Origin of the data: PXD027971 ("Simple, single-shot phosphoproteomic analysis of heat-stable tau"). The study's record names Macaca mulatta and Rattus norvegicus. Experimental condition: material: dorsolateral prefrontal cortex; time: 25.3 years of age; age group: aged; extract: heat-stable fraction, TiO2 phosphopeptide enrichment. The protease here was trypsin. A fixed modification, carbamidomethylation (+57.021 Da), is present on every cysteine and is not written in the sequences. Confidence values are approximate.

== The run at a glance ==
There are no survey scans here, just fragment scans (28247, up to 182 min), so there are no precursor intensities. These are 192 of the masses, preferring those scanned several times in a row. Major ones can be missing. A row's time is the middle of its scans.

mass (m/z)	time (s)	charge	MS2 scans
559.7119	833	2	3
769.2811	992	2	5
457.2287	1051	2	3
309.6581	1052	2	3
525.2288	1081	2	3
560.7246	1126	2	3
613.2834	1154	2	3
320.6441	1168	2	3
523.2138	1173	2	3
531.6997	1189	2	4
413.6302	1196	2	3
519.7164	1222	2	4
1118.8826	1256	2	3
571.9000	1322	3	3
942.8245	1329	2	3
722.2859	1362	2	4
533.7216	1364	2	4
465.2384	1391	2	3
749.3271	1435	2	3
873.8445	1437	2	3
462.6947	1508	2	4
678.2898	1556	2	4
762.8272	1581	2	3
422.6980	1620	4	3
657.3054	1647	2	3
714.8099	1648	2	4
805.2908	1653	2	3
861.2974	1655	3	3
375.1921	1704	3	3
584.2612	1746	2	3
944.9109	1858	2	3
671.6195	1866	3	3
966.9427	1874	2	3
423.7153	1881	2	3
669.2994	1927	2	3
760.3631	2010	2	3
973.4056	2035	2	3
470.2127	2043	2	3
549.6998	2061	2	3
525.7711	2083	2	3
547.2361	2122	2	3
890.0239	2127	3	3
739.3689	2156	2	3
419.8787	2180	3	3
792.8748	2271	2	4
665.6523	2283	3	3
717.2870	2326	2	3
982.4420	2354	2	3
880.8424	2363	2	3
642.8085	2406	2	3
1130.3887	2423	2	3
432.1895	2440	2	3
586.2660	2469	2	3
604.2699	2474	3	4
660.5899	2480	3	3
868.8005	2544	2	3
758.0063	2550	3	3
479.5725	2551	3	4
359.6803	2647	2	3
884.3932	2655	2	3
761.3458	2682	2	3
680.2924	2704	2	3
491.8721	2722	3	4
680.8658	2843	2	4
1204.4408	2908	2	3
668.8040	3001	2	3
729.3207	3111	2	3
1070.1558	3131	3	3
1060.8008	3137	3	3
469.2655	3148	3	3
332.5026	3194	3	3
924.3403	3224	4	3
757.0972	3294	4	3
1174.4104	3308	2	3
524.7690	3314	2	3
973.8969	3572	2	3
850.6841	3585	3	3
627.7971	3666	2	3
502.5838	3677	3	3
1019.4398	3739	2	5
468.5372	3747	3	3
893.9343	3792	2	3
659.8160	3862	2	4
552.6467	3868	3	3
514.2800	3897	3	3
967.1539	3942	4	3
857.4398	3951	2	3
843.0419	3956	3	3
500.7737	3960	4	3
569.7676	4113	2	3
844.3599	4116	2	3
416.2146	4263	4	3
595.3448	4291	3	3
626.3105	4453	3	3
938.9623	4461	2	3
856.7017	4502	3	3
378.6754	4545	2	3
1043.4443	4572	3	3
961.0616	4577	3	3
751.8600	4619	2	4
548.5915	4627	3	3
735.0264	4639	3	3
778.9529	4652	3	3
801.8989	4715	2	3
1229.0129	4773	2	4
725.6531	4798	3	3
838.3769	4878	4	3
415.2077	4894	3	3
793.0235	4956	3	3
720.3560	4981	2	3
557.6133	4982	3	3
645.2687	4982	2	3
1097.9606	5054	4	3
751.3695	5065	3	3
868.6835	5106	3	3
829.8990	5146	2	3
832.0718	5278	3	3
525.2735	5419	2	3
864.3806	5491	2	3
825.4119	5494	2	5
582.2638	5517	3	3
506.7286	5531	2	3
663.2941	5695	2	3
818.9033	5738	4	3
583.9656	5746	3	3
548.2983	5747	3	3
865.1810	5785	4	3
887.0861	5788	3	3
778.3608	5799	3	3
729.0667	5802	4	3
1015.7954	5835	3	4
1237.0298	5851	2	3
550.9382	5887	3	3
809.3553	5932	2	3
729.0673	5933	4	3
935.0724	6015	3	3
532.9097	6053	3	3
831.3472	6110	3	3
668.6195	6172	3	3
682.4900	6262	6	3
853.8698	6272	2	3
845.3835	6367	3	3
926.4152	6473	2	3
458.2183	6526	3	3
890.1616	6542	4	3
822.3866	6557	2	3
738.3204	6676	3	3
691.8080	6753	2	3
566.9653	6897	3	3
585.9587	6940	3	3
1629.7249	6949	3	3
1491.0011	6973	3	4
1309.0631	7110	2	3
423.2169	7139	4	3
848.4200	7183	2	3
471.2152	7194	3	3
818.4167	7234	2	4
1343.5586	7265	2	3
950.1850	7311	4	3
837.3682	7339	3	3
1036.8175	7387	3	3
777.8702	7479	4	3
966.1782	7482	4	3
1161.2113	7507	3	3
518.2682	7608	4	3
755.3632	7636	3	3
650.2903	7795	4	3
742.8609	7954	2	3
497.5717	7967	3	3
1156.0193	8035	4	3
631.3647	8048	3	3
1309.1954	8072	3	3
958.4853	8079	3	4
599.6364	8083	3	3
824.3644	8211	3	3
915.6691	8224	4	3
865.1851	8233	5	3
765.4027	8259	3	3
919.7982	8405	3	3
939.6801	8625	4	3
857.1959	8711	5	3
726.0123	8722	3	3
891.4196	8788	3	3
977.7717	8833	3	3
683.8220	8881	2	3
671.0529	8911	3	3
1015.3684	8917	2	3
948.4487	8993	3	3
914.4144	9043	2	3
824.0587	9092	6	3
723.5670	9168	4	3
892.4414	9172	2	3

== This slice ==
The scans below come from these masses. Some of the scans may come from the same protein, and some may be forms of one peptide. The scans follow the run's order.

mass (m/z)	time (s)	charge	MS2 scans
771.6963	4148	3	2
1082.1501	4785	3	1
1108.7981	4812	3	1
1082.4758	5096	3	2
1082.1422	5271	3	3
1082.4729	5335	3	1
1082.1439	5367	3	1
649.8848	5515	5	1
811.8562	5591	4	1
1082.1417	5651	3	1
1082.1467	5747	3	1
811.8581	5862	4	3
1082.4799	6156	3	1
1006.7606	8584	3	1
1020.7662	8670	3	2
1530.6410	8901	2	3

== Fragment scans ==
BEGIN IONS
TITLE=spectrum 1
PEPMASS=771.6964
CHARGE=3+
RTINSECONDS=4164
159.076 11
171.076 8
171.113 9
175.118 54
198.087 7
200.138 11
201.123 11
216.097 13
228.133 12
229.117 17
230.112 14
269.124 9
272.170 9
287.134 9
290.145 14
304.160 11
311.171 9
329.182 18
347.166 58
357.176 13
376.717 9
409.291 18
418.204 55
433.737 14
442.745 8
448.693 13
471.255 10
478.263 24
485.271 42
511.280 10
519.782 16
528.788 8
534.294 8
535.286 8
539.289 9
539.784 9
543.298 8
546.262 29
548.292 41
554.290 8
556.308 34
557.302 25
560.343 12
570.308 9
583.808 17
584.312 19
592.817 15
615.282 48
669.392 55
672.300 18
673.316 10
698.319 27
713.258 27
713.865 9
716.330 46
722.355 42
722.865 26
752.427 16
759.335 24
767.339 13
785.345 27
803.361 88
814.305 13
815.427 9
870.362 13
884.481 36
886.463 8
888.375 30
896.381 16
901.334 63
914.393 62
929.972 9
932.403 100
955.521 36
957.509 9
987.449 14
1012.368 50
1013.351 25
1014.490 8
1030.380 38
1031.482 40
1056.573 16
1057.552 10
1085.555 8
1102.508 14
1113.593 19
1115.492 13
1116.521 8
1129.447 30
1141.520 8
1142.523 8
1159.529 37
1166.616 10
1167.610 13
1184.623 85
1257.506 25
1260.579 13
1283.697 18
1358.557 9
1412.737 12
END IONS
Candidates, best first:
1. KAEGVALTNATGAVESTS[+79.9663]QAGDR - very high, 99%
From: Protein kinase C and casein kinase substrate in neurons protein 1 (PACSIN1, G7MRS0)
Assignments:
y_1: 175.118
y_2: 290.145
y_3: 347.166
y_4: 418.204
y_5: 546.262
y_6: 713.258
y_7: 814.305
y_8: 901.334
y_9: 1030.380
y_10: 1129.447
y_12: 1257.506
y_13: 1358.557
b_2: 200.138
b_3: 329.182
b_5: 485.271
b_6: 556.308
b_7: 669.392
b_9: 884.481
b_9(2+): 442.745
b_10: 955.521
b_10(2+): 478.263
b_11: 1056.573
b_11(2+): 528.788
b_12: 1113.593
b_12(2+): 557.302
b_13: 1184.623
b_13(2+): 592.817
b_14: 1283.697
b_15: 1412.737
y_6-98: 615.282
y_7-98: 716.330
y_8-98: 803.361
y_9-98: 932.403
y_9-18: 1012.368
y_9-17: 1013.351
y_10-98: 1031.482
y_11-98: 1102.508
y_12-98: 1159.529
y_13-98: 1260.579
b_3-18: 311.171
b_8-18: 752.427
b_8-18(2+): 376.717
b_9-18(2+): 433.737
b_11-18(2+): 519.782
b_12-18(2+): 548.292
b_13-18: 1166.616
b_13-18(2+): 583.808
internal-TG: 159.076
internal-VA: 171.113
internal-TN-18: 198.087
internal-VE-28: 201.123
internal-TN: 216.097
internal-GVA: 228.133
internal-VE: 229.117
internal-ATG: 230.112
internal-TNA-18: 269.124
internal-TNA: 287.134
internal-AEGV: 357.176
b_13-18(2+) isotope: 584.312
b_13-18 isotope: 1167.610

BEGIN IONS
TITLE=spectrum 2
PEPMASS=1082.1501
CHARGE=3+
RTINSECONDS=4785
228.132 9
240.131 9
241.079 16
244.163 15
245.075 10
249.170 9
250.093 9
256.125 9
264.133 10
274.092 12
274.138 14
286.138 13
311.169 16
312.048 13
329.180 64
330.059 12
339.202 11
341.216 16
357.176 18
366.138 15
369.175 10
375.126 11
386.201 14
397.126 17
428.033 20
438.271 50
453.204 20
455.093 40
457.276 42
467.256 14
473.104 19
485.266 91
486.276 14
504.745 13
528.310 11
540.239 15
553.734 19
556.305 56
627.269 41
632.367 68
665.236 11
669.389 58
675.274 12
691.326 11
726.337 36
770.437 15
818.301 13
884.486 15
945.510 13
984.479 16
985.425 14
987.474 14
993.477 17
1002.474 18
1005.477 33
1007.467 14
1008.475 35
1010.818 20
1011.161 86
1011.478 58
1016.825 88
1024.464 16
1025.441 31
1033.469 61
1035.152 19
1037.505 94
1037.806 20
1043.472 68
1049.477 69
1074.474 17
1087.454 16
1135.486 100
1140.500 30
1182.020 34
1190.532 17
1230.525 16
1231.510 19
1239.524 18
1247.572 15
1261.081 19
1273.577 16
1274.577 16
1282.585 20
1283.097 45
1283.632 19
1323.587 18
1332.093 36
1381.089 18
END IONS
Candidates, best first:
1. KAEGVALTNATGAVESTS[+79.9663]QAGDRGS[+79.9663]VSSYDR - very low, 30%
2. KAEGVALTNATGAVES[+79.9663]TSQAGDRGS[+79.9663]VSSYDR - very low, 25%
3. KAEGVALTNAT[+79.9663]GAVESTSQAGDRGS[+79.9663]VSSYDR - very low, 20%
4. KAEGVALTNATGAVEST[+79.9663]SQAGDRGS[+79.9663]VSSYDR - very low, 10%
5. other - very low, 15%
From: Protein kinase C and casein kinase substrate in neurons protein 1 (PACSIN1, G7MRS0)
Assignments (top candidate):
y_3: 453.204
y_4: 540.239
y_5: 627.269
y_6: 726.337
y_9(2+): 553.734
y_12(2+): 675.274
b_3: 329.180
b_4: 386.201
b_5: 485.266
b_6: 556.305
b_7: 669.389
b_8: 770.437
b_9: 884.486
y_9-98: 1008.475
y_9-98(2+): 504.745
y_24-98(2+): 1239.524
b_3-18: 311.169
b_4-17: 369.175
b_5-18: 467.256
a_5: 457.276
a_6: 528.310
parent-98(3+): 1049.477
internal-GVA: 228.132
internal-VSS-18: 256.125
internal-VSS: 274.138
internal-EGV: 286.138
internal-GVAL: 341.216
internal-AEGV: 357.176

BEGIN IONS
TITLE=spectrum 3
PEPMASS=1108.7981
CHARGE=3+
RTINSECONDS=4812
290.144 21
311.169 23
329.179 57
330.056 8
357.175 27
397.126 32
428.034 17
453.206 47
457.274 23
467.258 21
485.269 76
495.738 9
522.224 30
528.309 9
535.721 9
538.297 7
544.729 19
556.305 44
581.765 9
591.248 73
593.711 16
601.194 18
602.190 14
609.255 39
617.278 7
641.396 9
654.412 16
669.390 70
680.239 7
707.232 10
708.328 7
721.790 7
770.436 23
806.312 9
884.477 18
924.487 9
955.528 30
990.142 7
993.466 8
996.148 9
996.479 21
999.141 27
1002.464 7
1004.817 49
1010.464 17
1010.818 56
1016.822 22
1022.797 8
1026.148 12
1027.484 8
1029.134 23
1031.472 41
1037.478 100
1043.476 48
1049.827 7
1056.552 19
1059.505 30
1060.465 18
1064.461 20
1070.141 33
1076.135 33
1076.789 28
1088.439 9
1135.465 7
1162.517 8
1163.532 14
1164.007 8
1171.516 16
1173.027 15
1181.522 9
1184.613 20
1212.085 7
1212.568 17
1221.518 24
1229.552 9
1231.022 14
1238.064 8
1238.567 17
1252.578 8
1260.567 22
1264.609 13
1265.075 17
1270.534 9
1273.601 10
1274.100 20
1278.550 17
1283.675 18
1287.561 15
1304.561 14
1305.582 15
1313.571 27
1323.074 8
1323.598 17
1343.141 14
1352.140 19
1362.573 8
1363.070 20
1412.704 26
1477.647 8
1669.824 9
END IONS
Candidates, best first:
1. KAEGVALTNATGAVESTS[+79.9663]QAGDRGS[+79.9663]VSS[+79.9663]YDR - low, 45%
2. KAEGVALTNATGAVES[+79.9663]TSQAGDRGS[+79.9663]VSS[+79.9663]YDR - very low, 35%
3. KAEGVALTNATGAVEST[+79.9663]SQAGDRGS[+79.9663]VSS[+79.9663]YDR - very low, 15%
From: Protein kinase C and casein kinase substrate in neurons protein 1 (PACSIN1, G7MRS0)
Assignments (top candidate):
y_2: 290.144
y_3: 453.206
y_5: 707.232
y_6: 806.312
y_9(2+): 593.711
b_3: 329.179
b_5: 485.269
b_6: 556.305
b_7: 669.390
b_8: 770.436
b_9: 884.477
b_10: 955.528
b_11: 1056.552
b_13: 1184.613
b_14: 1283.675
b_15: 1412.704
y_4-98: 522.224
y_4-18: 602.190
y_5-98: 609.255
y_6-98: 708.328
y_9-98: 1088.439
y_9-98(2+): 544.729
b_3-18: 311.169
b_5-18: 467.258
b_6-18: 538.297
b_18-98: 1669.824
b_26-98(2+): 1260.567
a_5: 457.274
a_6: 528.309
a_7: 641.396
parent-98(3+): 1076.135
internal-AEGV: 357.175

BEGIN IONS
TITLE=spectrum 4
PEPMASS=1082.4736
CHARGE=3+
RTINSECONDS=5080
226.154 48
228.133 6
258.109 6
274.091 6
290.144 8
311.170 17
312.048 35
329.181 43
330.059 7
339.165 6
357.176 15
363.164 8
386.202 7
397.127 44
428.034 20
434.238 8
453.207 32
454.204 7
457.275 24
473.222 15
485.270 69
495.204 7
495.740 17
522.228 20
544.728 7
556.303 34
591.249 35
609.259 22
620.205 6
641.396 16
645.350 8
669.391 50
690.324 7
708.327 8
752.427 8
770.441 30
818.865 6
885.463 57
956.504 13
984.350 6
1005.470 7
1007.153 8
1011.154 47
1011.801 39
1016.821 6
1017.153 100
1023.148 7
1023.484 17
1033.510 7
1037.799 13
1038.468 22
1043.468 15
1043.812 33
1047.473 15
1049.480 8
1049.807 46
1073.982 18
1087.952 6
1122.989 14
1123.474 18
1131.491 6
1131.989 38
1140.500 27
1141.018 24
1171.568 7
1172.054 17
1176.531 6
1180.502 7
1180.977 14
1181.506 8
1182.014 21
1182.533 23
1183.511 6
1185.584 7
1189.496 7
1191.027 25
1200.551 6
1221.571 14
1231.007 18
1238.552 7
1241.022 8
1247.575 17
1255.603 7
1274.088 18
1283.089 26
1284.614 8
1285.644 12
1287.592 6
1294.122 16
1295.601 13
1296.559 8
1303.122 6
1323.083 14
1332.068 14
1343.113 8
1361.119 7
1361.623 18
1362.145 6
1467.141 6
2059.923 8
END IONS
Against scan 1, the neutral mass is about 932.33 Da heavier. The peaks in common include that scan's b_3, b_5, b_6, b_7 and y_2.
Candidates, best first:
1. KAEGVALTN[+0.9840]AT[+79.9663]GAVESTSQAGDRGSVSS[+79.9663]YDR - high, 90%
From: Protein kinase C and casein kinase substrate in neurons protein 1 (PACSIN1, G7MRS0)
Assignments:
y_2: 290.144
y_3: 453.207
y_4: 620.205
y_22(2+): 1180.977
b_3: 329.181
b_4: 386.202
b_5: 485.270
b_6: 556.303
b_7: 669.391
b_8: 770.441
b_9: 885.463
b_10: 956.504
y_4-98: 522.228
y_5-98: 609.259
y_6-98: 708.327
y_9-18(2+): 544.728
y_22-98(2+): 1131.989
y_23-98(2+): 1189.496
y_25-98(2+): 1296.559
y_26-98(2+): 1332.068
b_3-18: 311.170
b_8-18: 752.427
b_12-18: 1176.531
b_25-98(2+): 1171.568
a_5: 457.275
a_7: 641.396
parent-98(3+): 1049.807
internal-GVA: 228.133
internal-AEG: 258.109
internal-AEGV: 357.176

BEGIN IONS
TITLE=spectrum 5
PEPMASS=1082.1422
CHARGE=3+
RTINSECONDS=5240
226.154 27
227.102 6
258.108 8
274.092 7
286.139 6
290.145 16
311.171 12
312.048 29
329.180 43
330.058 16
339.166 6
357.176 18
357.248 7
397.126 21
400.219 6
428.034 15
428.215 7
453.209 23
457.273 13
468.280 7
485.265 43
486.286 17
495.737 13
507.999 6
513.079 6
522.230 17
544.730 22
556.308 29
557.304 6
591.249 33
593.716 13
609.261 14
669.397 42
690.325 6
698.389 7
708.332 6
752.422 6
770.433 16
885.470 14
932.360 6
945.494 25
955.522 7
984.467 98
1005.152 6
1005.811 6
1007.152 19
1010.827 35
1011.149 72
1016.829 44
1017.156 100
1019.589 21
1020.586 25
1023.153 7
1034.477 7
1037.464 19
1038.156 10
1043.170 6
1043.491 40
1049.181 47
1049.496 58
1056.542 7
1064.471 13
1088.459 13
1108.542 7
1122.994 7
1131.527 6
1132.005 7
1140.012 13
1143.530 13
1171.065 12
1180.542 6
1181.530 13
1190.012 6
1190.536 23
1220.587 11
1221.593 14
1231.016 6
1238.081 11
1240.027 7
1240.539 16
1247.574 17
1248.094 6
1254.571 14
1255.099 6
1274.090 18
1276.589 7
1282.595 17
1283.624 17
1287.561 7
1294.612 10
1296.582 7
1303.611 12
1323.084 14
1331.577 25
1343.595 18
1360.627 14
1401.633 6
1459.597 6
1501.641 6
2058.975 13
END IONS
Compared with scan 4, this peptide measures about 0.99 Da lighter. Recurring here: scan 4's b_3, b_5, b_6, b_7, b_8, y_2 and y_3. Shifted by that mass: that scan's b_10 to 955.522.
Candidates, best first:
1. KAEGVALTNATGAVESTSQAGDRGS[+79.9663]VSS[+79.9663]YDR - high, 90%
2. KAEGVALTNATGAVESTSQAGDRGS[+79.9663]VS[+79.9663]SYDR - very low, 5%
From: Protein kinase C and casein kinase substrate in neurons protein 1 (PACSIN1, G7MRS0)
Assignments (top candidate):
y_2: 290.145
y_3: 453.209
y_9(2+): 593.716
b_3: 329.180
b_5: 485.265
b_6: 556.308
b_7: 669.397
b_8: 770.433
b_10: 955.522
b_12(2+): 557.304
b_22: 2058.975
y_4-98: 522.230
y_5-98: 609.261
y_6-98: 708.332
y_8-98: 932.360
y_9-98: 1088.459
y_9-98(2+): 544.730
y_13-98: 1459.597
y_22-98(2+): 1132.005
y_26-98(2+): 1331.577
b_3-18: 311.171
b_8-18: 752.422
b_25-98(2+): 1171.065
b_26-98(2+): 1220.587
a_5: 457.273
parent-98(3+): 1049.496
internal-AEG: 258.108
internal-EGV: 286.139
internal-AEGV: 357.176
internal-ALTN: 400.219

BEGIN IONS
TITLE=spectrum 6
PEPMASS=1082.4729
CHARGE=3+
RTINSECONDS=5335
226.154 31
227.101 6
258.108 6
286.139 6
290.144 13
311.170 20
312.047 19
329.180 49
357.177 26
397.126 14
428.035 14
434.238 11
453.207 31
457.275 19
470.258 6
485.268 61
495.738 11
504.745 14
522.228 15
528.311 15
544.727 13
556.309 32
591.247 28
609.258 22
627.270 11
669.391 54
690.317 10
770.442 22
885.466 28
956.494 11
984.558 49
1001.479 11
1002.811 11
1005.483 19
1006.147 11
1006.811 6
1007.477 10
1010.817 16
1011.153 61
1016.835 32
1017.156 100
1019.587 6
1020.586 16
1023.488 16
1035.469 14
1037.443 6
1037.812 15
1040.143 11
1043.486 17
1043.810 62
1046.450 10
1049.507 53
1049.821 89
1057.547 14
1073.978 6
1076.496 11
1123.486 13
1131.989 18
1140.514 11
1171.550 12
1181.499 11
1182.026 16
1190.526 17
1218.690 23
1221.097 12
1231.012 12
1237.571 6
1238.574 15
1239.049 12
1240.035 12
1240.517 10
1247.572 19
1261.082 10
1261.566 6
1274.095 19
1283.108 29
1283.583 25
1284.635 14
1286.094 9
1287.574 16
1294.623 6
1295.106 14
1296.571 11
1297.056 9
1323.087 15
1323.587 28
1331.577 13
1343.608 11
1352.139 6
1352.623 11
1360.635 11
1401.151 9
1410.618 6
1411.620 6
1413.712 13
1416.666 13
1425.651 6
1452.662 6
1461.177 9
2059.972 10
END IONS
Same precursor as scan 4, but 4 min later. A modification may sit on another residue here, which would move the fragments between the two sites. The peaks in common include that scan's b_5, b_6, b_7, b_8, b_9, b_10, y_2 and y_3.
Candidates, best first:
1. KAEGVALTN[+0.9840]AT[+79.9663]GAVESTSQAGDRGS[+79.9663]VSSYDR - moderate, 65%
2. KAEGVALTNATGAVESTS[+79.9663]QAGDRGSVSS[+79.9663]YDR as its M+1 isotope - very low, 5%
3. other - very low, 30%
From: Protein kinase C and casein kinase substrate in neurons protein 1 (PACSIN1, G7MRS0), if the peptide is right
Assignments (top candidate):
y_2: 290.144
y_3: 453.207
y_5: 627.270
b_3: 329.180
b_5: 485.268
b_6: 556.309
b_7: 669.391
b_8: 770.442
b_9: 885.466
b_10: 956.494
y_4-18: 522.228
y_5-18: 609.258
y_9-98(2+): 504.745
y_9-18(2+): 544.727
y_13-98(2+): 690.317
y_22-98(2+): 1131.989
y_25-98(2+): 1296.571
b_3-18: 311.170
b_13-18: 1247.572
b_26-98(2+): 1261.082
a_5: 457.275
a_6: 528.311
parent-98(3+): 1049.821
internal-AEG: 258.108
internal-EGV: 286.139
internal-AEGV: 357.177

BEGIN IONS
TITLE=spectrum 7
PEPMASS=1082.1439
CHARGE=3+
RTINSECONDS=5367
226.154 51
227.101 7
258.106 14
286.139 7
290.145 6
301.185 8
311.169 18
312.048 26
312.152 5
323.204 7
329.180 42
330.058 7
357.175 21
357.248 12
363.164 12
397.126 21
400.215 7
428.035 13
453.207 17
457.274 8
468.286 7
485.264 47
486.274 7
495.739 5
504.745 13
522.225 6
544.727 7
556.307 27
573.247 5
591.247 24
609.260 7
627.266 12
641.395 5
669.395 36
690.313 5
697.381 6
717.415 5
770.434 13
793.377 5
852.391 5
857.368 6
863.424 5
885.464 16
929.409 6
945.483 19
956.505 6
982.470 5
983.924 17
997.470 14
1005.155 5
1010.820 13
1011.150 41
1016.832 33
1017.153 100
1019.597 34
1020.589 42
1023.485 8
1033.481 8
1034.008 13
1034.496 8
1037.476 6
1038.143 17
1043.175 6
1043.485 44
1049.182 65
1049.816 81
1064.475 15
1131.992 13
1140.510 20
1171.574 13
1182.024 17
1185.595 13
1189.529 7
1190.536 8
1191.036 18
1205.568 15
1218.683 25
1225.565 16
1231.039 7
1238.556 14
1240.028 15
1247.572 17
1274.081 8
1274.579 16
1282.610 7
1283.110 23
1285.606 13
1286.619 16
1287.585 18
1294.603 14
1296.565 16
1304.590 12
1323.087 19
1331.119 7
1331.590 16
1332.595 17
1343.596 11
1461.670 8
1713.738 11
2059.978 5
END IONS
Candidates, best first:
1. KAEGVALTNATGAVESTS[+79.9663]QAGDRGSVSS[+79.9663]YDR - very low, 20%
2. KAEGVALTNATGAVES[+79.9663]TSQAGDRGSVSS[+79.9663]YDR - very low, 15%
3. KAEGVALTNATGAVESTS[+79.9663]QAGDRGS[+79.9663]VSSYDR - very low, 10%
4. KAEGVALTNAT[+79.9663]GAVESTSQAGDRGSVSS[+79.9663]YDR - very low, 10%
5. other - low, 45%
From: Protein kinase C and casein kinase substrate in neurons protein 1 (PACSIN1, G7MRS0), if the peptide is right
Assignments (top candidate):
y_2: 290.145
y_3: 453.207
b_3: 329.180
b_6: 556.307
b_7: 669.395
b_8: 770.434
y_4-98: 522.225
y_5-98: 609.260
y_9-98(2+): 504.745
y_9-18(2+): 544.727
y_13-98(2+): 690.313
y_26-98(2+): 1331.590
b_3-18: 311.169
b_3-17: 312.152
b_27-17(2+): 1304.590
a_3: 301.185
a_7: 641.395

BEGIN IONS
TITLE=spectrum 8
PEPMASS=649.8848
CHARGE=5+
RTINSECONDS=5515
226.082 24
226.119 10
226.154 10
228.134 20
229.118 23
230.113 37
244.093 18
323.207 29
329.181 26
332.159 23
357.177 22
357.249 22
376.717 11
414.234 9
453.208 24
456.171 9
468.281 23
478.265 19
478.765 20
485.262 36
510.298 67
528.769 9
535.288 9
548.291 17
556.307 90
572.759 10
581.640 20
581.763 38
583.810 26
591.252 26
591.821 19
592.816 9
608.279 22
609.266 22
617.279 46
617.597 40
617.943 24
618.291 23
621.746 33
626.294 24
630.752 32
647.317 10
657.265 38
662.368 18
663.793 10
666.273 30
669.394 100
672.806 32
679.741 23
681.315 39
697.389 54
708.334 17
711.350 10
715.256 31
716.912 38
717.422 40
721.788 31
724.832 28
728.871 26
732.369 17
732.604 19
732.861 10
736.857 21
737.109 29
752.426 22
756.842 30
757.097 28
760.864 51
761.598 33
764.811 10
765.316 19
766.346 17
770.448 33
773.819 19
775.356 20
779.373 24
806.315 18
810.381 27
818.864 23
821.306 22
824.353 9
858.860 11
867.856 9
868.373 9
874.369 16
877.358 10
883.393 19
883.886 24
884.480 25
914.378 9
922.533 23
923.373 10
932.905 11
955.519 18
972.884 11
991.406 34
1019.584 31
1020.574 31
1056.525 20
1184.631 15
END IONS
Candidates, best first:
1. KAEGVALTNATGAVESTSQAGDRGS[+79.9663]VSS[+79.9663]YDR as its M+1 isotope - low, 60%
2. KAEGVALTNATGAVESTSQAGDRGS[+79.9663]VS[+79.9663]SYDR as its M+1 isotope - very low, 35%
From: Protein kinase C and casein kinase substrate in neurons protein 1 (PACSIN1, G7MRS0)
Assignments (top candidate):
y_3: 453.208
y_6: 806.315
y_11(2+): 679.741
y_12(2+): 715.256
b_3: 329.181
b_6: 556.307
b_7: 669.394
b_8: 770.448
b_9: 884.480
b_10: 955.519
b_10(2+): 478.265
b_13: 1184.631
b_13(2+): 592.816
y_5-98: 609.266
y_6-98: 708.334
y_11-98(2+): 630.752
y_12-98(2+): 666.273
y_14-98(2+): 773.819
y_16-98(2+): 867.856
b_8-18: 752.426
b_8-18(2+): 376.717
b_12-18(2+): 548.291
b_13-18(2+): 583.810
internal-GVA: 228.134
internal-ATG: 230.113
internal-AGD: 244.093
internal-AEGV: 357.177
b_10(2+) isotope: 478.765

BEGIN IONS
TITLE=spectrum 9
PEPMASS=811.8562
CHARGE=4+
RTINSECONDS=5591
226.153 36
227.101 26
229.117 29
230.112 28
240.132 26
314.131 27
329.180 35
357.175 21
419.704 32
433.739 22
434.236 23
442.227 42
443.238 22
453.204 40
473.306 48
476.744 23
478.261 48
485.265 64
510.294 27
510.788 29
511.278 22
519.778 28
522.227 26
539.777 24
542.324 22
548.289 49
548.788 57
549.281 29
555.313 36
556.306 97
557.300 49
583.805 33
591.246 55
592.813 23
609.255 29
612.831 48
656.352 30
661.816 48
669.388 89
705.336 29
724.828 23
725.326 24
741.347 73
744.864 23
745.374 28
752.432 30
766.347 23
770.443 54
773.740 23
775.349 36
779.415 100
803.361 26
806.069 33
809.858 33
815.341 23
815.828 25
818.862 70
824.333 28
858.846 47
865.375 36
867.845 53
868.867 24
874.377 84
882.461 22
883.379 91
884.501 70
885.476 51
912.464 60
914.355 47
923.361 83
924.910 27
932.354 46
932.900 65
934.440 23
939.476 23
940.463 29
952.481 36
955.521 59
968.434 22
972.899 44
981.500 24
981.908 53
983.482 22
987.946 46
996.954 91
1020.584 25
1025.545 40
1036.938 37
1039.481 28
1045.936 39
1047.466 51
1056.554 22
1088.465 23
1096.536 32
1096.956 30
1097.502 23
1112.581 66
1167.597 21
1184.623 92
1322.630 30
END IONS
Candidates, best first:
1. KAEGVALTNATGAVESTSQAGDRGS[+79.9663]VSS[+79.9663]YDR - low, 45%
2. KAEGVALTNATGAVESTS[+79.9663]QAGDRGSVSS[+79.9663]YDR - very low, 20%
3. KAEGVALTNATGAVEST[+79.9663]SQAGDRGSVSS[+79.9663]YDR - very low, 10%
4. KAEGVALTNATGAVESTSQAGDRGS[+79.9663]VS[+79.9663]SYDR - very low, 10%
5. other - very low, 15%
From: Protein kinase C and casein kinase substrate in neurons protein 1 (PACSIN1, G7MRS0)
Assignments (top candidate):
y_3: 453.204
b_3: 329.180
b_5: 485.265
b_6: 556.306
b_7: 669.388
b_8: 770.443
b_9: 884.501
b_10: 955.521
b_10(2+): 478.261
b_11: 1056.554
b_12(2+): 557.300
b_13: 1184.623
b_13(2+): 592.813
y_4-98: 522.227
y_5-98: 609.255
y_8-98: 932.354
y_9-98: 1088.465
y_15-98(2+): 824.333
y_16-98(2+): 867.845
y_18-98(2+): 981.908
y_20-98(2+): 1045.936
b_8-18: 752.432
b_9-18(2+): 433.739
b_9-17(2+): 434.236
b_11-18(2+): 519.778
b_12-17: 1096.536
b_12-18(2+): 548.289
b_12-17(2+): 548.788
b_13-17: 1167.597
b_13-18(2+): 583.805
internal-ATG: 230.112
internal-AEGV: 357.175

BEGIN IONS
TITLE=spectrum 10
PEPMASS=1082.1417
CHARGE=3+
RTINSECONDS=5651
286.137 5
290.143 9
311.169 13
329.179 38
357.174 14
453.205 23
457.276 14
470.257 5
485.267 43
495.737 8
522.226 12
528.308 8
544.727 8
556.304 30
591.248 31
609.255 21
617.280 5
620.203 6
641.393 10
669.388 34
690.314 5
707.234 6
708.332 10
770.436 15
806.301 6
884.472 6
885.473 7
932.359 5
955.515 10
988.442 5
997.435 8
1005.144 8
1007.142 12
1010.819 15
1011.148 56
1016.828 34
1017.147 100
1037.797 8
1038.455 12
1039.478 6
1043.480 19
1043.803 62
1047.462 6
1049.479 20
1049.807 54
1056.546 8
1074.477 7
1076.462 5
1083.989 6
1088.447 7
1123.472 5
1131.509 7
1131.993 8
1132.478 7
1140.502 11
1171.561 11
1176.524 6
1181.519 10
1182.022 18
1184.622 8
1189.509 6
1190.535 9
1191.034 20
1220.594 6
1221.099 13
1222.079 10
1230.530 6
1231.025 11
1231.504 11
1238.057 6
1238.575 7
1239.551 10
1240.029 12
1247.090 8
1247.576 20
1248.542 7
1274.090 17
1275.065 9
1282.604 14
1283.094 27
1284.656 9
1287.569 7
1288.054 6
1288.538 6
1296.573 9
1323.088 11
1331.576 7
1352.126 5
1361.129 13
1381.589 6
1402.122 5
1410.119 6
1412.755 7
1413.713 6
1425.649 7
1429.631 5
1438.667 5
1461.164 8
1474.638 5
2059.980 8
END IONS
Same precursor as scan 5, but 7 min later. Shared peaks include that scan's b_3, b_5, b_6, b_7, b_8, b_10, y_2 and y_3.
Candidates, best first:
1. KAEGVALTNATGAVESTSQAGDRGS[+79.9663]VSS[+79.9663]YDR - high, 90%
From: Protein kinase C and casein kinase substrate in neurons protein 1 (PACSIN1, G7MRS0)
Assignments:
y_2: 290.143
y_3: 453.205
y_4: 620.203
y_5: 707.234
y_6: 806.301
b_3: 329.179
b_5: 485.267
b_6: 556.304
b_7: 669.388
b_8: 770.436
b_9: 884.472
b_10: 955.515
b_13: 1184.622
y_4-98: 522.226
y_5-98: 609.255
y_6-98: 708.332
y_9-98: 1088.447
y_9-98(2+): 544.727
y_26-98(2+): 1331.576
b_3-18: 311.169
b_26-98(2+): 1220.594
a_5: 457.276
a_6: 528.308
a_7: 641.393
parent-98(3+): 1049.479
parent-17(3+): 1076.462
internal-EGV: 286.137
internal-AEGV: 357.174
b_9 isotope: 885.473
parent-98(3+) isotope: 1049.807
b_26-98(2+) isotope: 1221.099

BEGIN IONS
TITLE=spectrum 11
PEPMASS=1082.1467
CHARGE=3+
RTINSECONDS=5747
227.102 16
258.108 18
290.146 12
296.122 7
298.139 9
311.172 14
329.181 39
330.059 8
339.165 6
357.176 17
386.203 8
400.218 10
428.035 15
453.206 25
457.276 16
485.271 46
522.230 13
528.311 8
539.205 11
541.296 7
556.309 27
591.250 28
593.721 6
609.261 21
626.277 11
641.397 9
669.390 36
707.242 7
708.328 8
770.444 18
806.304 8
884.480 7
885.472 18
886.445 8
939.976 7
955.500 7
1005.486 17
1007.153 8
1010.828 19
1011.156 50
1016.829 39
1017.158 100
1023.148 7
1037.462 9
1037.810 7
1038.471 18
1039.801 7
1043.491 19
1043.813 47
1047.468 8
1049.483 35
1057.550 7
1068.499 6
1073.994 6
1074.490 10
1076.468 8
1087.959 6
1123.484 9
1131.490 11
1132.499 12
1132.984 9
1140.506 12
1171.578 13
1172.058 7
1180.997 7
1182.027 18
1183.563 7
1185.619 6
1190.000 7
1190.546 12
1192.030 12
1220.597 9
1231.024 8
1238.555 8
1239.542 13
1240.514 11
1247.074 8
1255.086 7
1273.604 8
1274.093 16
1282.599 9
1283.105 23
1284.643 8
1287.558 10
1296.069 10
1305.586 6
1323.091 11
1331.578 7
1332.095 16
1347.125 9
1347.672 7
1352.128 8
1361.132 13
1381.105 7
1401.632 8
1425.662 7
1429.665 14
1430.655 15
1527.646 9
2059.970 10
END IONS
The same precursor as scan 5, but 8 min later. The peaks in common include that scan's b_3, b_5, b_6, b_7, b_8, y_2, y_3 and y_9(2+).
Candidates, best first:
1. KAEGVALTNATGAVESTSQAGDRGS[+79.9663]VSS[+79.9663]YDR - moderate, 65%
2. KAEGVALTNATGAVESTS[+79.9663]QAGDRGSVSS[+79.9663]YDR - very low, 5%
3. KAEGVALTNATGAVES[+79.9663]TSQAGDRGSVSS[+79.9663]YDR - very low, 5%
4. other - very low, 25%
From: Protein kinase C and casein kinase substrate in neurons protein 1 (PACSIN1, G7MRS0), if the peptide is right
Assignments (top candidate):
y_2: 290.146
y_3: 453.206
y_5: 707.242
y_6: 806.304
y_9(2+): 593.721
y_22(2+): 1180.997
b_3: 329.181
b_4: 386.203
b_5: 485.271
b_6: 556.309
b_7: 669.390
b_8: 770.444
b_9: 884.480
y_4-98: 522.230
y_5-98: 609.261
y_6-98: 708.328
y_24-98(2+): 1239.542
y_25-98(2+): 1296.069
y_26-98(2+): 1331.578
y_27-98(2+): 1381.105
b_3-18: 311.172
b_26-98(2+): 1220.597
a_5: 457.276
a_6: 528.311
a_7: 641.397
parent-98(3+): 1049.483
parent-17(3+): 1076.468
internal-AEG: 258.108
internal-AEGV: 357.176
internal-ALTN: 400.218

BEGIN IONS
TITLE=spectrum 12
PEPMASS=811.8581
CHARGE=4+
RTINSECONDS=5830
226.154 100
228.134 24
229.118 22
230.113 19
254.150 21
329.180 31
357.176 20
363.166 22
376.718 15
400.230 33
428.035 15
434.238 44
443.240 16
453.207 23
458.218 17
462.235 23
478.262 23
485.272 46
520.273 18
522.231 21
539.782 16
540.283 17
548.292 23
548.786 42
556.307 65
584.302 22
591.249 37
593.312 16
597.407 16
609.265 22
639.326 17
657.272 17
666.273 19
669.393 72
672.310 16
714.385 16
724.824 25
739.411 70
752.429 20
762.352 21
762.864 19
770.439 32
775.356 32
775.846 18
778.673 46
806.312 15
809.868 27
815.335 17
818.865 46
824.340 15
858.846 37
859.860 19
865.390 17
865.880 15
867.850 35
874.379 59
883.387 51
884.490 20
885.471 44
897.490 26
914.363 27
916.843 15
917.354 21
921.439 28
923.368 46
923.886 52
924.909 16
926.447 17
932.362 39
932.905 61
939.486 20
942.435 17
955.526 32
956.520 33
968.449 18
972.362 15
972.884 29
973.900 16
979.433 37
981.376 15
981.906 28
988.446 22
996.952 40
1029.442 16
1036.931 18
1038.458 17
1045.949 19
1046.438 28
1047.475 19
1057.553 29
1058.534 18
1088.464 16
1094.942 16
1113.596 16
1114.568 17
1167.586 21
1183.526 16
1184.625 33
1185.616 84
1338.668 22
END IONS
Same neutral mass as scan 10, in a different charge state, but 3 min later. The peaks in common include scan 10's b_6, b_7, b_8, b_9, b_10, b_13, y_3 and y_6.
Candidates, best first:
1. KAEGVALTNATGAVESTSQAGDRGS[+79.9663]VSS[+79.9663]YDR - moderate, 80%
2. KAEGVALTNATGAVESTSQAGDRGS[+79.9663]VS[+79.9663]SYDR - very low, 10%
3. KAEGVALTNATGAVESTS[+79.9663]QAGDRGSVSS[+79.9663]YDR - very low, 5%
From: Protein kinase C and casein kinase substrate in neurons protein 1 (PACSIN1, G7MRS0)
Assignments (top candidate):
y_3: 453.207
y_6: 806.312
y_16(2+): 916.843
y_17(2+): 981.376
y_20(2+): 1094.942
b_3: 329.180
b_5: 485.272
b_6: 556.307
b_7: 669.393
b_8: 770.439
b_9: 884.490
b_10: 955.526
b_10(2+): 478.262
b_12: 1113.596
b_13: 1184.625
y_4-98: 522.231
y_5-98: 609.265
y_8-98: 932.362
y_9-98: 1088.464
y_12-98(2+): 666.273
y_15-98(2+): 824.340
y_16-98(2+): 867.850
y_17-18(2+): 972.362
y_18-98(2+): 981.906
y_20-98(2+): 1045.949
b_8-18: 752.429
b_8-18(2+): 376.718
b_9-17(2+): 434.238
b_11-17(2+): 520.273
b_12-18(2+): 548.292
b_12-17(2+): 548.786
b_13-17: 1167.586
b_13-17(2+): 584.302
internal-GVA: 228.134
internal-ATG: 230.113
internal-AEGV: 357.176

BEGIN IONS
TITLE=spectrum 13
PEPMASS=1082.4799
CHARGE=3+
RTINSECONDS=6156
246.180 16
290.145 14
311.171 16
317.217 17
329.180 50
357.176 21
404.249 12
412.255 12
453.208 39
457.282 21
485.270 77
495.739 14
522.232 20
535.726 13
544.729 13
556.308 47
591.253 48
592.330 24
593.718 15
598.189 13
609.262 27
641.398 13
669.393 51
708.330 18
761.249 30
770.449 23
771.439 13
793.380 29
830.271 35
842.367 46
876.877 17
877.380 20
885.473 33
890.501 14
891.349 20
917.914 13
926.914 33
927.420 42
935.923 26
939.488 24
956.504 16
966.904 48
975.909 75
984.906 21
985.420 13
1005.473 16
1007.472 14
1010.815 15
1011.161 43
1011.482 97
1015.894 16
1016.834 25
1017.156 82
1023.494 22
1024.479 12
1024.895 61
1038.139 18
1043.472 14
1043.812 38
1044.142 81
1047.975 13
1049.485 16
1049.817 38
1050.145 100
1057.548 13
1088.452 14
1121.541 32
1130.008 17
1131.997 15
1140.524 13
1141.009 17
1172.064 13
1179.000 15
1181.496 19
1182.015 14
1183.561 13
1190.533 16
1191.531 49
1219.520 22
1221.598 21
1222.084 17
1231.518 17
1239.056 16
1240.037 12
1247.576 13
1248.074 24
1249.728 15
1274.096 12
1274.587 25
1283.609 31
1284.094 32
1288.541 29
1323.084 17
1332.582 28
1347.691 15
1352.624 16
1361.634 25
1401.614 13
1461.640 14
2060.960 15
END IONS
Candidates, best first:
1. KAEGVALTNATGAVESTSQAGDRGS[+79.9663]VSS[+79.9663]YDR as its M+1 isotope - high, 85%
2. KAEGVALTNATGAVESTSQAGDRGS[+79.9663]VS[+79.9663]SYDR as its M+1 isotope - very low, 5%
From: Protein kinase C and casein kinase substrate in neurons protein 1 (PACSIN1, G7MRS0)
Assignments (top candidate):
y_2: 290.145
y_3: 453.208
y_9(2+): 593.718
b_3: 329.180
b_5: 485.270
b_6: 556.308
b_7: 669.393
y_4-98: 522.232
y_5-98: 609.262
y_6-98: 708.330
y_9-98: 1088.452
y_9-98(2+): 544.729
b_3-18: 311.171
a_7: 641.398
parent-98(3+): 1049.485
parent-98(3+) isotope: 1049.817
parent-98(3+) 2nd isotope: 1050.145

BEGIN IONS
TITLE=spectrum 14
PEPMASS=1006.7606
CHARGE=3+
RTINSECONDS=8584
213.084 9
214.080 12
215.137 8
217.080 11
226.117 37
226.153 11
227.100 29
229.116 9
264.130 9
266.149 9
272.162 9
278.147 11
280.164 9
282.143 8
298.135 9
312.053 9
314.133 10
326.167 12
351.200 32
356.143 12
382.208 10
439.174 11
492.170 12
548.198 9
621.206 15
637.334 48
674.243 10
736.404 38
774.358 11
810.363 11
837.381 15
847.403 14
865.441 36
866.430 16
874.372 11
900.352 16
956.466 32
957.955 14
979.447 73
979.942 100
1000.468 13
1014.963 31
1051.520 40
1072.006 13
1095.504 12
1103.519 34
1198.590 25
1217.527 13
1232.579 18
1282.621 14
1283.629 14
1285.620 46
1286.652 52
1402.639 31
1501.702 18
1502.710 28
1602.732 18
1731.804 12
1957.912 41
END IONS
Candidates, best first:
1. SGS[+79.9663]YDEASLAPEETTDSFWEVGNYKR - low, 60%
2. S[+79.9663]GSYDEASLAPEETTDSFWEVGNYKR - very low, 35%
3. SGSYDEAS[+79.9663]LAPEETTDSFWEVGNYKR - very low, 5%
From: Protein kinase C and casein kinase substrate in neurons protein 1 (PACSIN1, G7MRS0)
Assignments (top candidate):
y_5: 637.334
y_6: 736.404
y_7: 865.441
y_8: 1051.520
y_9: 1198.590
y_10: 1285.620
y_12: 1501.702
y_13: 1602.732
y_14: 1731.804
y_16: 1957.912
y_16(2+): 979.447
y_17(2+): 1014.963
b_3: 312.053
y_4-17(2+): 282.143
b_3-98: 214.080
b_5-98: 492.170
b_6-98: 621.206
internal-APE: 298.135
internal-PEE: 356.143
y_16(2+) isotope: 979.942
y_12 isotope: 1502.710

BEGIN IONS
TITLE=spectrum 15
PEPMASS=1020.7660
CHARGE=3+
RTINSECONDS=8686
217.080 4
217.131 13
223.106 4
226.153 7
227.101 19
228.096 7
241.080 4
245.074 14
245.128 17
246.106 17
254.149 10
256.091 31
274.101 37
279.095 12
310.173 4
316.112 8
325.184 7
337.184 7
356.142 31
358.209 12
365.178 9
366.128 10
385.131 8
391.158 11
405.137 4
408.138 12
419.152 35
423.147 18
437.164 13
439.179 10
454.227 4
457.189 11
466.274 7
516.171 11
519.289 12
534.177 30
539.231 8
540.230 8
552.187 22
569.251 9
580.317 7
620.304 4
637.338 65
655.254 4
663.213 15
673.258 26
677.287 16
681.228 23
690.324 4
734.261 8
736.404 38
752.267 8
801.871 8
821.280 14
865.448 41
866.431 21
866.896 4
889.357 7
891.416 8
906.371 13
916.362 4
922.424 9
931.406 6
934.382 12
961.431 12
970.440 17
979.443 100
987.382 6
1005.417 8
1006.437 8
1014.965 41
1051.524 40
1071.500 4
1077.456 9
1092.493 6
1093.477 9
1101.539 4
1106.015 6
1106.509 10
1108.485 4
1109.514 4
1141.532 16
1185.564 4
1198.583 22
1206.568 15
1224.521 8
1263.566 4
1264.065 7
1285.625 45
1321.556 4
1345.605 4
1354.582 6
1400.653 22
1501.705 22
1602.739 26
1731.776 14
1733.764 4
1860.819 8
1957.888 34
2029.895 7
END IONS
Candidates, best first:
1. [+42.0106]-SGSYDEAS[+79.9663]LAPEETTDSFWEVGNYKR - very high, 99%
From: Protein kinase C and casein kinase substrate in neurons protein 1 (PACSIN1, G7MRS0)
Assignments:
y_3: 466.274
y_4: 580.317
y_5: 637.338
y_6: 736.404
y_7: 865.448
y_8: 1051.524
y_9: 1198.583
y_10: 1285.625
y_11: 1400.653
y_12: 1501.705
y_13: 1602.739
y_13(2+): 801.871
y_14: 1731.776
y_15: 1860.819
y_16: 1957.888
y_16(2+): 979.443
y_17(2+): 1014.965
y_18(2+): 1071.500
b_3: 274.101
b_4: 437.164
b_5: 552.187
b_6: 681.228
b_7: 752.267
y_5-17: 620.304
y_16-18(2+): 970.440
y_17-17(2+): 1006.437
y_19-98(2+): 1106.015
y_20-98(2+): 1141.532
y_22-98(2+): 1263.566
b_3-18: 256.091
b_4-18: 419.152
b_5-18: 534.177
b_6-18: 663.213
b_7-18: 734.261
b_8-98: 821.280
b_9-98: 934.382
b_10-98: 1005.417
a_3: 246.106
internal-TD: 217.080
internal-PE: 227.101
internal-DE: 245.074
internal-YD: 279.095
internal-DEA: 316.112
internal-PEE: 356.142
internal-SYD: 366.128
internal-YDE: 408.138
internal-GSYD: 423.147
internal-PEET: 457.189
internal-PEETTD: 673.258
y_19-98(2+) isotope: 1106.509
y_22-98(2+) isotope: 1264.065

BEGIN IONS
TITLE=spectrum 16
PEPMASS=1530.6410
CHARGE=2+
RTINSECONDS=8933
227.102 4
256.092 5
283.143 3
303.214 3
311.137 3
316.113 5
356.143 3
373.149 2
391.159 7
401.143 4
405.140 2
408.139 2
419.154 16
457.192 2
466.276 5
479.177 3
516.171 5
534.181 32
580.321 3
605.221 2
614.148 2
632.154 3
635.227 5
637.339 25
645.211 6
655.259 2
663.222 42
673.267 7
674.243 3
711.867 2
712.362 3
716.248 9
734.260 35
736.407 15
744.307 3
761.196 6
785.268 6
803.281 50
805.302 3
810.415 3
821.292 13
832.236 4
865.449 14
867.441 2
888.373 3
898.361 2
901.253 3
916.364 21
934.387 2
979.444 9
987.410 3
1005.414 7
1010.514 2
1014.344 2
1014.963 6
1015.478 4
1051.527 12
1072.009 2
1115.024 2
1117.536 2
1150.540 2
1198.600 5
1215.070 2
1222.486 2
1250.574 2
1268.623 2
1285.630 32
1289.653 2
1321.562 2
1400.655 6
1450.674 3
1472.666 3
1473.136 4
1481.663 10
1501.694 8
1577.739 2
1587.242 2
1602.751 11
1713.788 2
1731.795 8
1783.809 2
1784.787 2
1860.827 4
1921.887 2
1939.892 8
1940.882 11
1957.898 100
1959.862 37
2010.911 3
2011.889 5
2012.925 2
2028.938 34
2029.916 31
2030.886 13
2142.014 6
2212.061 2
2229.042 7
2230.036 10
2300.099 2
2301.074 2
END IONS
The same neutral mass as scan 15, at another charge, but 4 min later. A modification may sit on another residue here, which would move the fragments between the two sites. The peaks in common include that scan's y_11, y_12, y_13, y_14, y_15, y_16, y_16(2+) and y_17(2+).
Candidates, best first:
1. [+42.0106]-SGS[+79.9663]YDEASLAPEETTDSFWEVGNYKR - high, 85%
2. [+42.0106]-S[+79.9663]GSYDEASLAPEETTDSFWEVGNYKR - very low, 15%
From: Protein kinase C and casein kinase substrate in neurons protein 1 (PACSIN1, G7MRS0)
Assignments (top candidate):
y_2: 303.214
y_3: 466.276
y_4: 580.321
y_5: 637.339
y_6: 736.407
y_7: 865.449
y_8: 1051.527
y_9: 1198.600
y_10: 1285.630
y_11: 1400.655
y_12: 1501.694
y_13: 1602.751
y_14: 1731.795
y_15: 1860.827
y_16: 1957.898
y_16(2+): 979.444
y_17: 2028.938
y_17(2+): 1014.963
y_18: 2142.014
y_19: 2229.042
y_19(2+): 1115.024
y_20: 2300.099
y_20(2+): 1150.540
y_21(2+): 1215.070
b_5: 632.154
b_6: 761.196
b_7: 832.236
y_14-18: 1713.788
y_16-18: 1939.892
y_16-17: 1940.882
y_17-18: 2010.911
y_17-17: 2011.889
b_3-98: 256.092
b_4-98: 419.154
b_5-98: 534.181
b_5-18: 614.148
b_6-98: 663.222
b_7-98: 734.260
b_8-98: 821.292
b_8-18: 901.253
b_9-98: 934.387
b_9-18: 1014.344
b_10-98: 1005.414
parent-98(2+): 1481.663
internal-PE: 227.102
internal-DEA: 316.113
internal-PEE: 356.143
internal-YDE: 408.139
internal-PEET: 457.192
internal-YDEA: 479.177
internal-PEETTD: 673.267
y_19 isotope: 2230.036

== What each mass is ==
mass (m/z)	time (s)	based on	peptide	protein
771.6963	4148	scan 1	KAEGVALTNATGAVESTS[+79.9663]QAGDR	PACSIN1
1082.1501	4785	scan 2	KAEGVALTNATGAVESTS[+79.9663]QAGDRGS[+79.9663]VSSYDR (site uncertain)	PACSIN1
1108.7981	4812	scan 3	KAEGVALTNATGAVESTS[+79.9663]QAGDRGS[+79.9663]VSS[+79.9663]YDR (site uncertain)	PACSIN1
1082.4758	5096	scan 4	KAEGVALTN[+0.9840]AT[+79.9663]GAVESTSQAGDRGSVSS[+79.9663]YDR	PACSIN1
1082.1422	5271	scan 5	KAEGVALTNATGAVESTSQAGDRGS[+79.9663]VSS[+79.9663]YDR (site uncertain)	PACSIN1
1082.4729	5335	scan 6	KAEGVALTN[+0.9840]AT[+79.9663]GAVESTSQAGDRGS[+79.9663]VSSYDR (uncertain)	PACSIN1, if the peptide is right
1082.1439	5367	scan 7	KAEGVALTNATGAVESTS[+79.9663]QAGDRGSVSS[+79.9663]YDR (only a guess)	PACSIN1, if the peptide is right
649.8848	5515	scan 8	KAEGVALTNATGAVESTSQAGDRGS[+79.9663]VSS[+79.9663]YDR as its M+1 isotope (site uncertain)	PACSIN1
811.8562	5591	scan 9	KAEGVALTNATGAVESTSQAGDRGS[+79.9663]VSS[+79.9663]YDR (site uncertain)	PACSIN1
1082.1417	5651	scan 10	KAEGVALTNATGAVESTSQAGDRGS[+79.9663]VSS[+79.9663]YDR	PACSIN1
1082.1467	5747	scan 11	KAEGVALTNATGAVESTSQAGDRGS[+79.9663]VSS[+79.9663]YDR (uncertain)	PACSIN1, if the peptide is right
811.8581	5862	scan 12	KAEGVALTNATGAVESTSQAGDRGS[+79.9663]VSS[+79.9663]YDR (site uncertain)	PACSIN1
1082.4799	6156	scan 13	KAEGVALTNATGAVESTSQAGDRGS[+79.9663]VSS[+79.9663]YDR as its M+1 isotope (site uncertain)	PACSIN1
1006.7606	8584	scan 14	SGS[+79.9663]YDEASLAPEETTDSFWEVGNYKR (site uncertain)	PACSIN1
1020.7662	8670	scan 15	[+42.0106]-SGSYDEAS[+79.9663]LAPEETTDSFWEVGNYKR	PACSIN1
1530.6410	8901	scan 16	[+42.0106]-SGS[+79.9663]YDEASLAPEETTDSFWEVGNYKR (site uncertain)	PACSIN1

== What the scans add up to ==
- Scans 1, 2, 3, 4, 5, 8, 9, 10, 12, 13, 14, 15 and 16: 3 peptides of Protein kinase C and casein kinase substrate in neurons protein 1 (PACSIN1, G7MRS0). These scans cover residues 2-27 and 322-352 of its 444 residues. Scans 6, 7 and 11 may belong here too.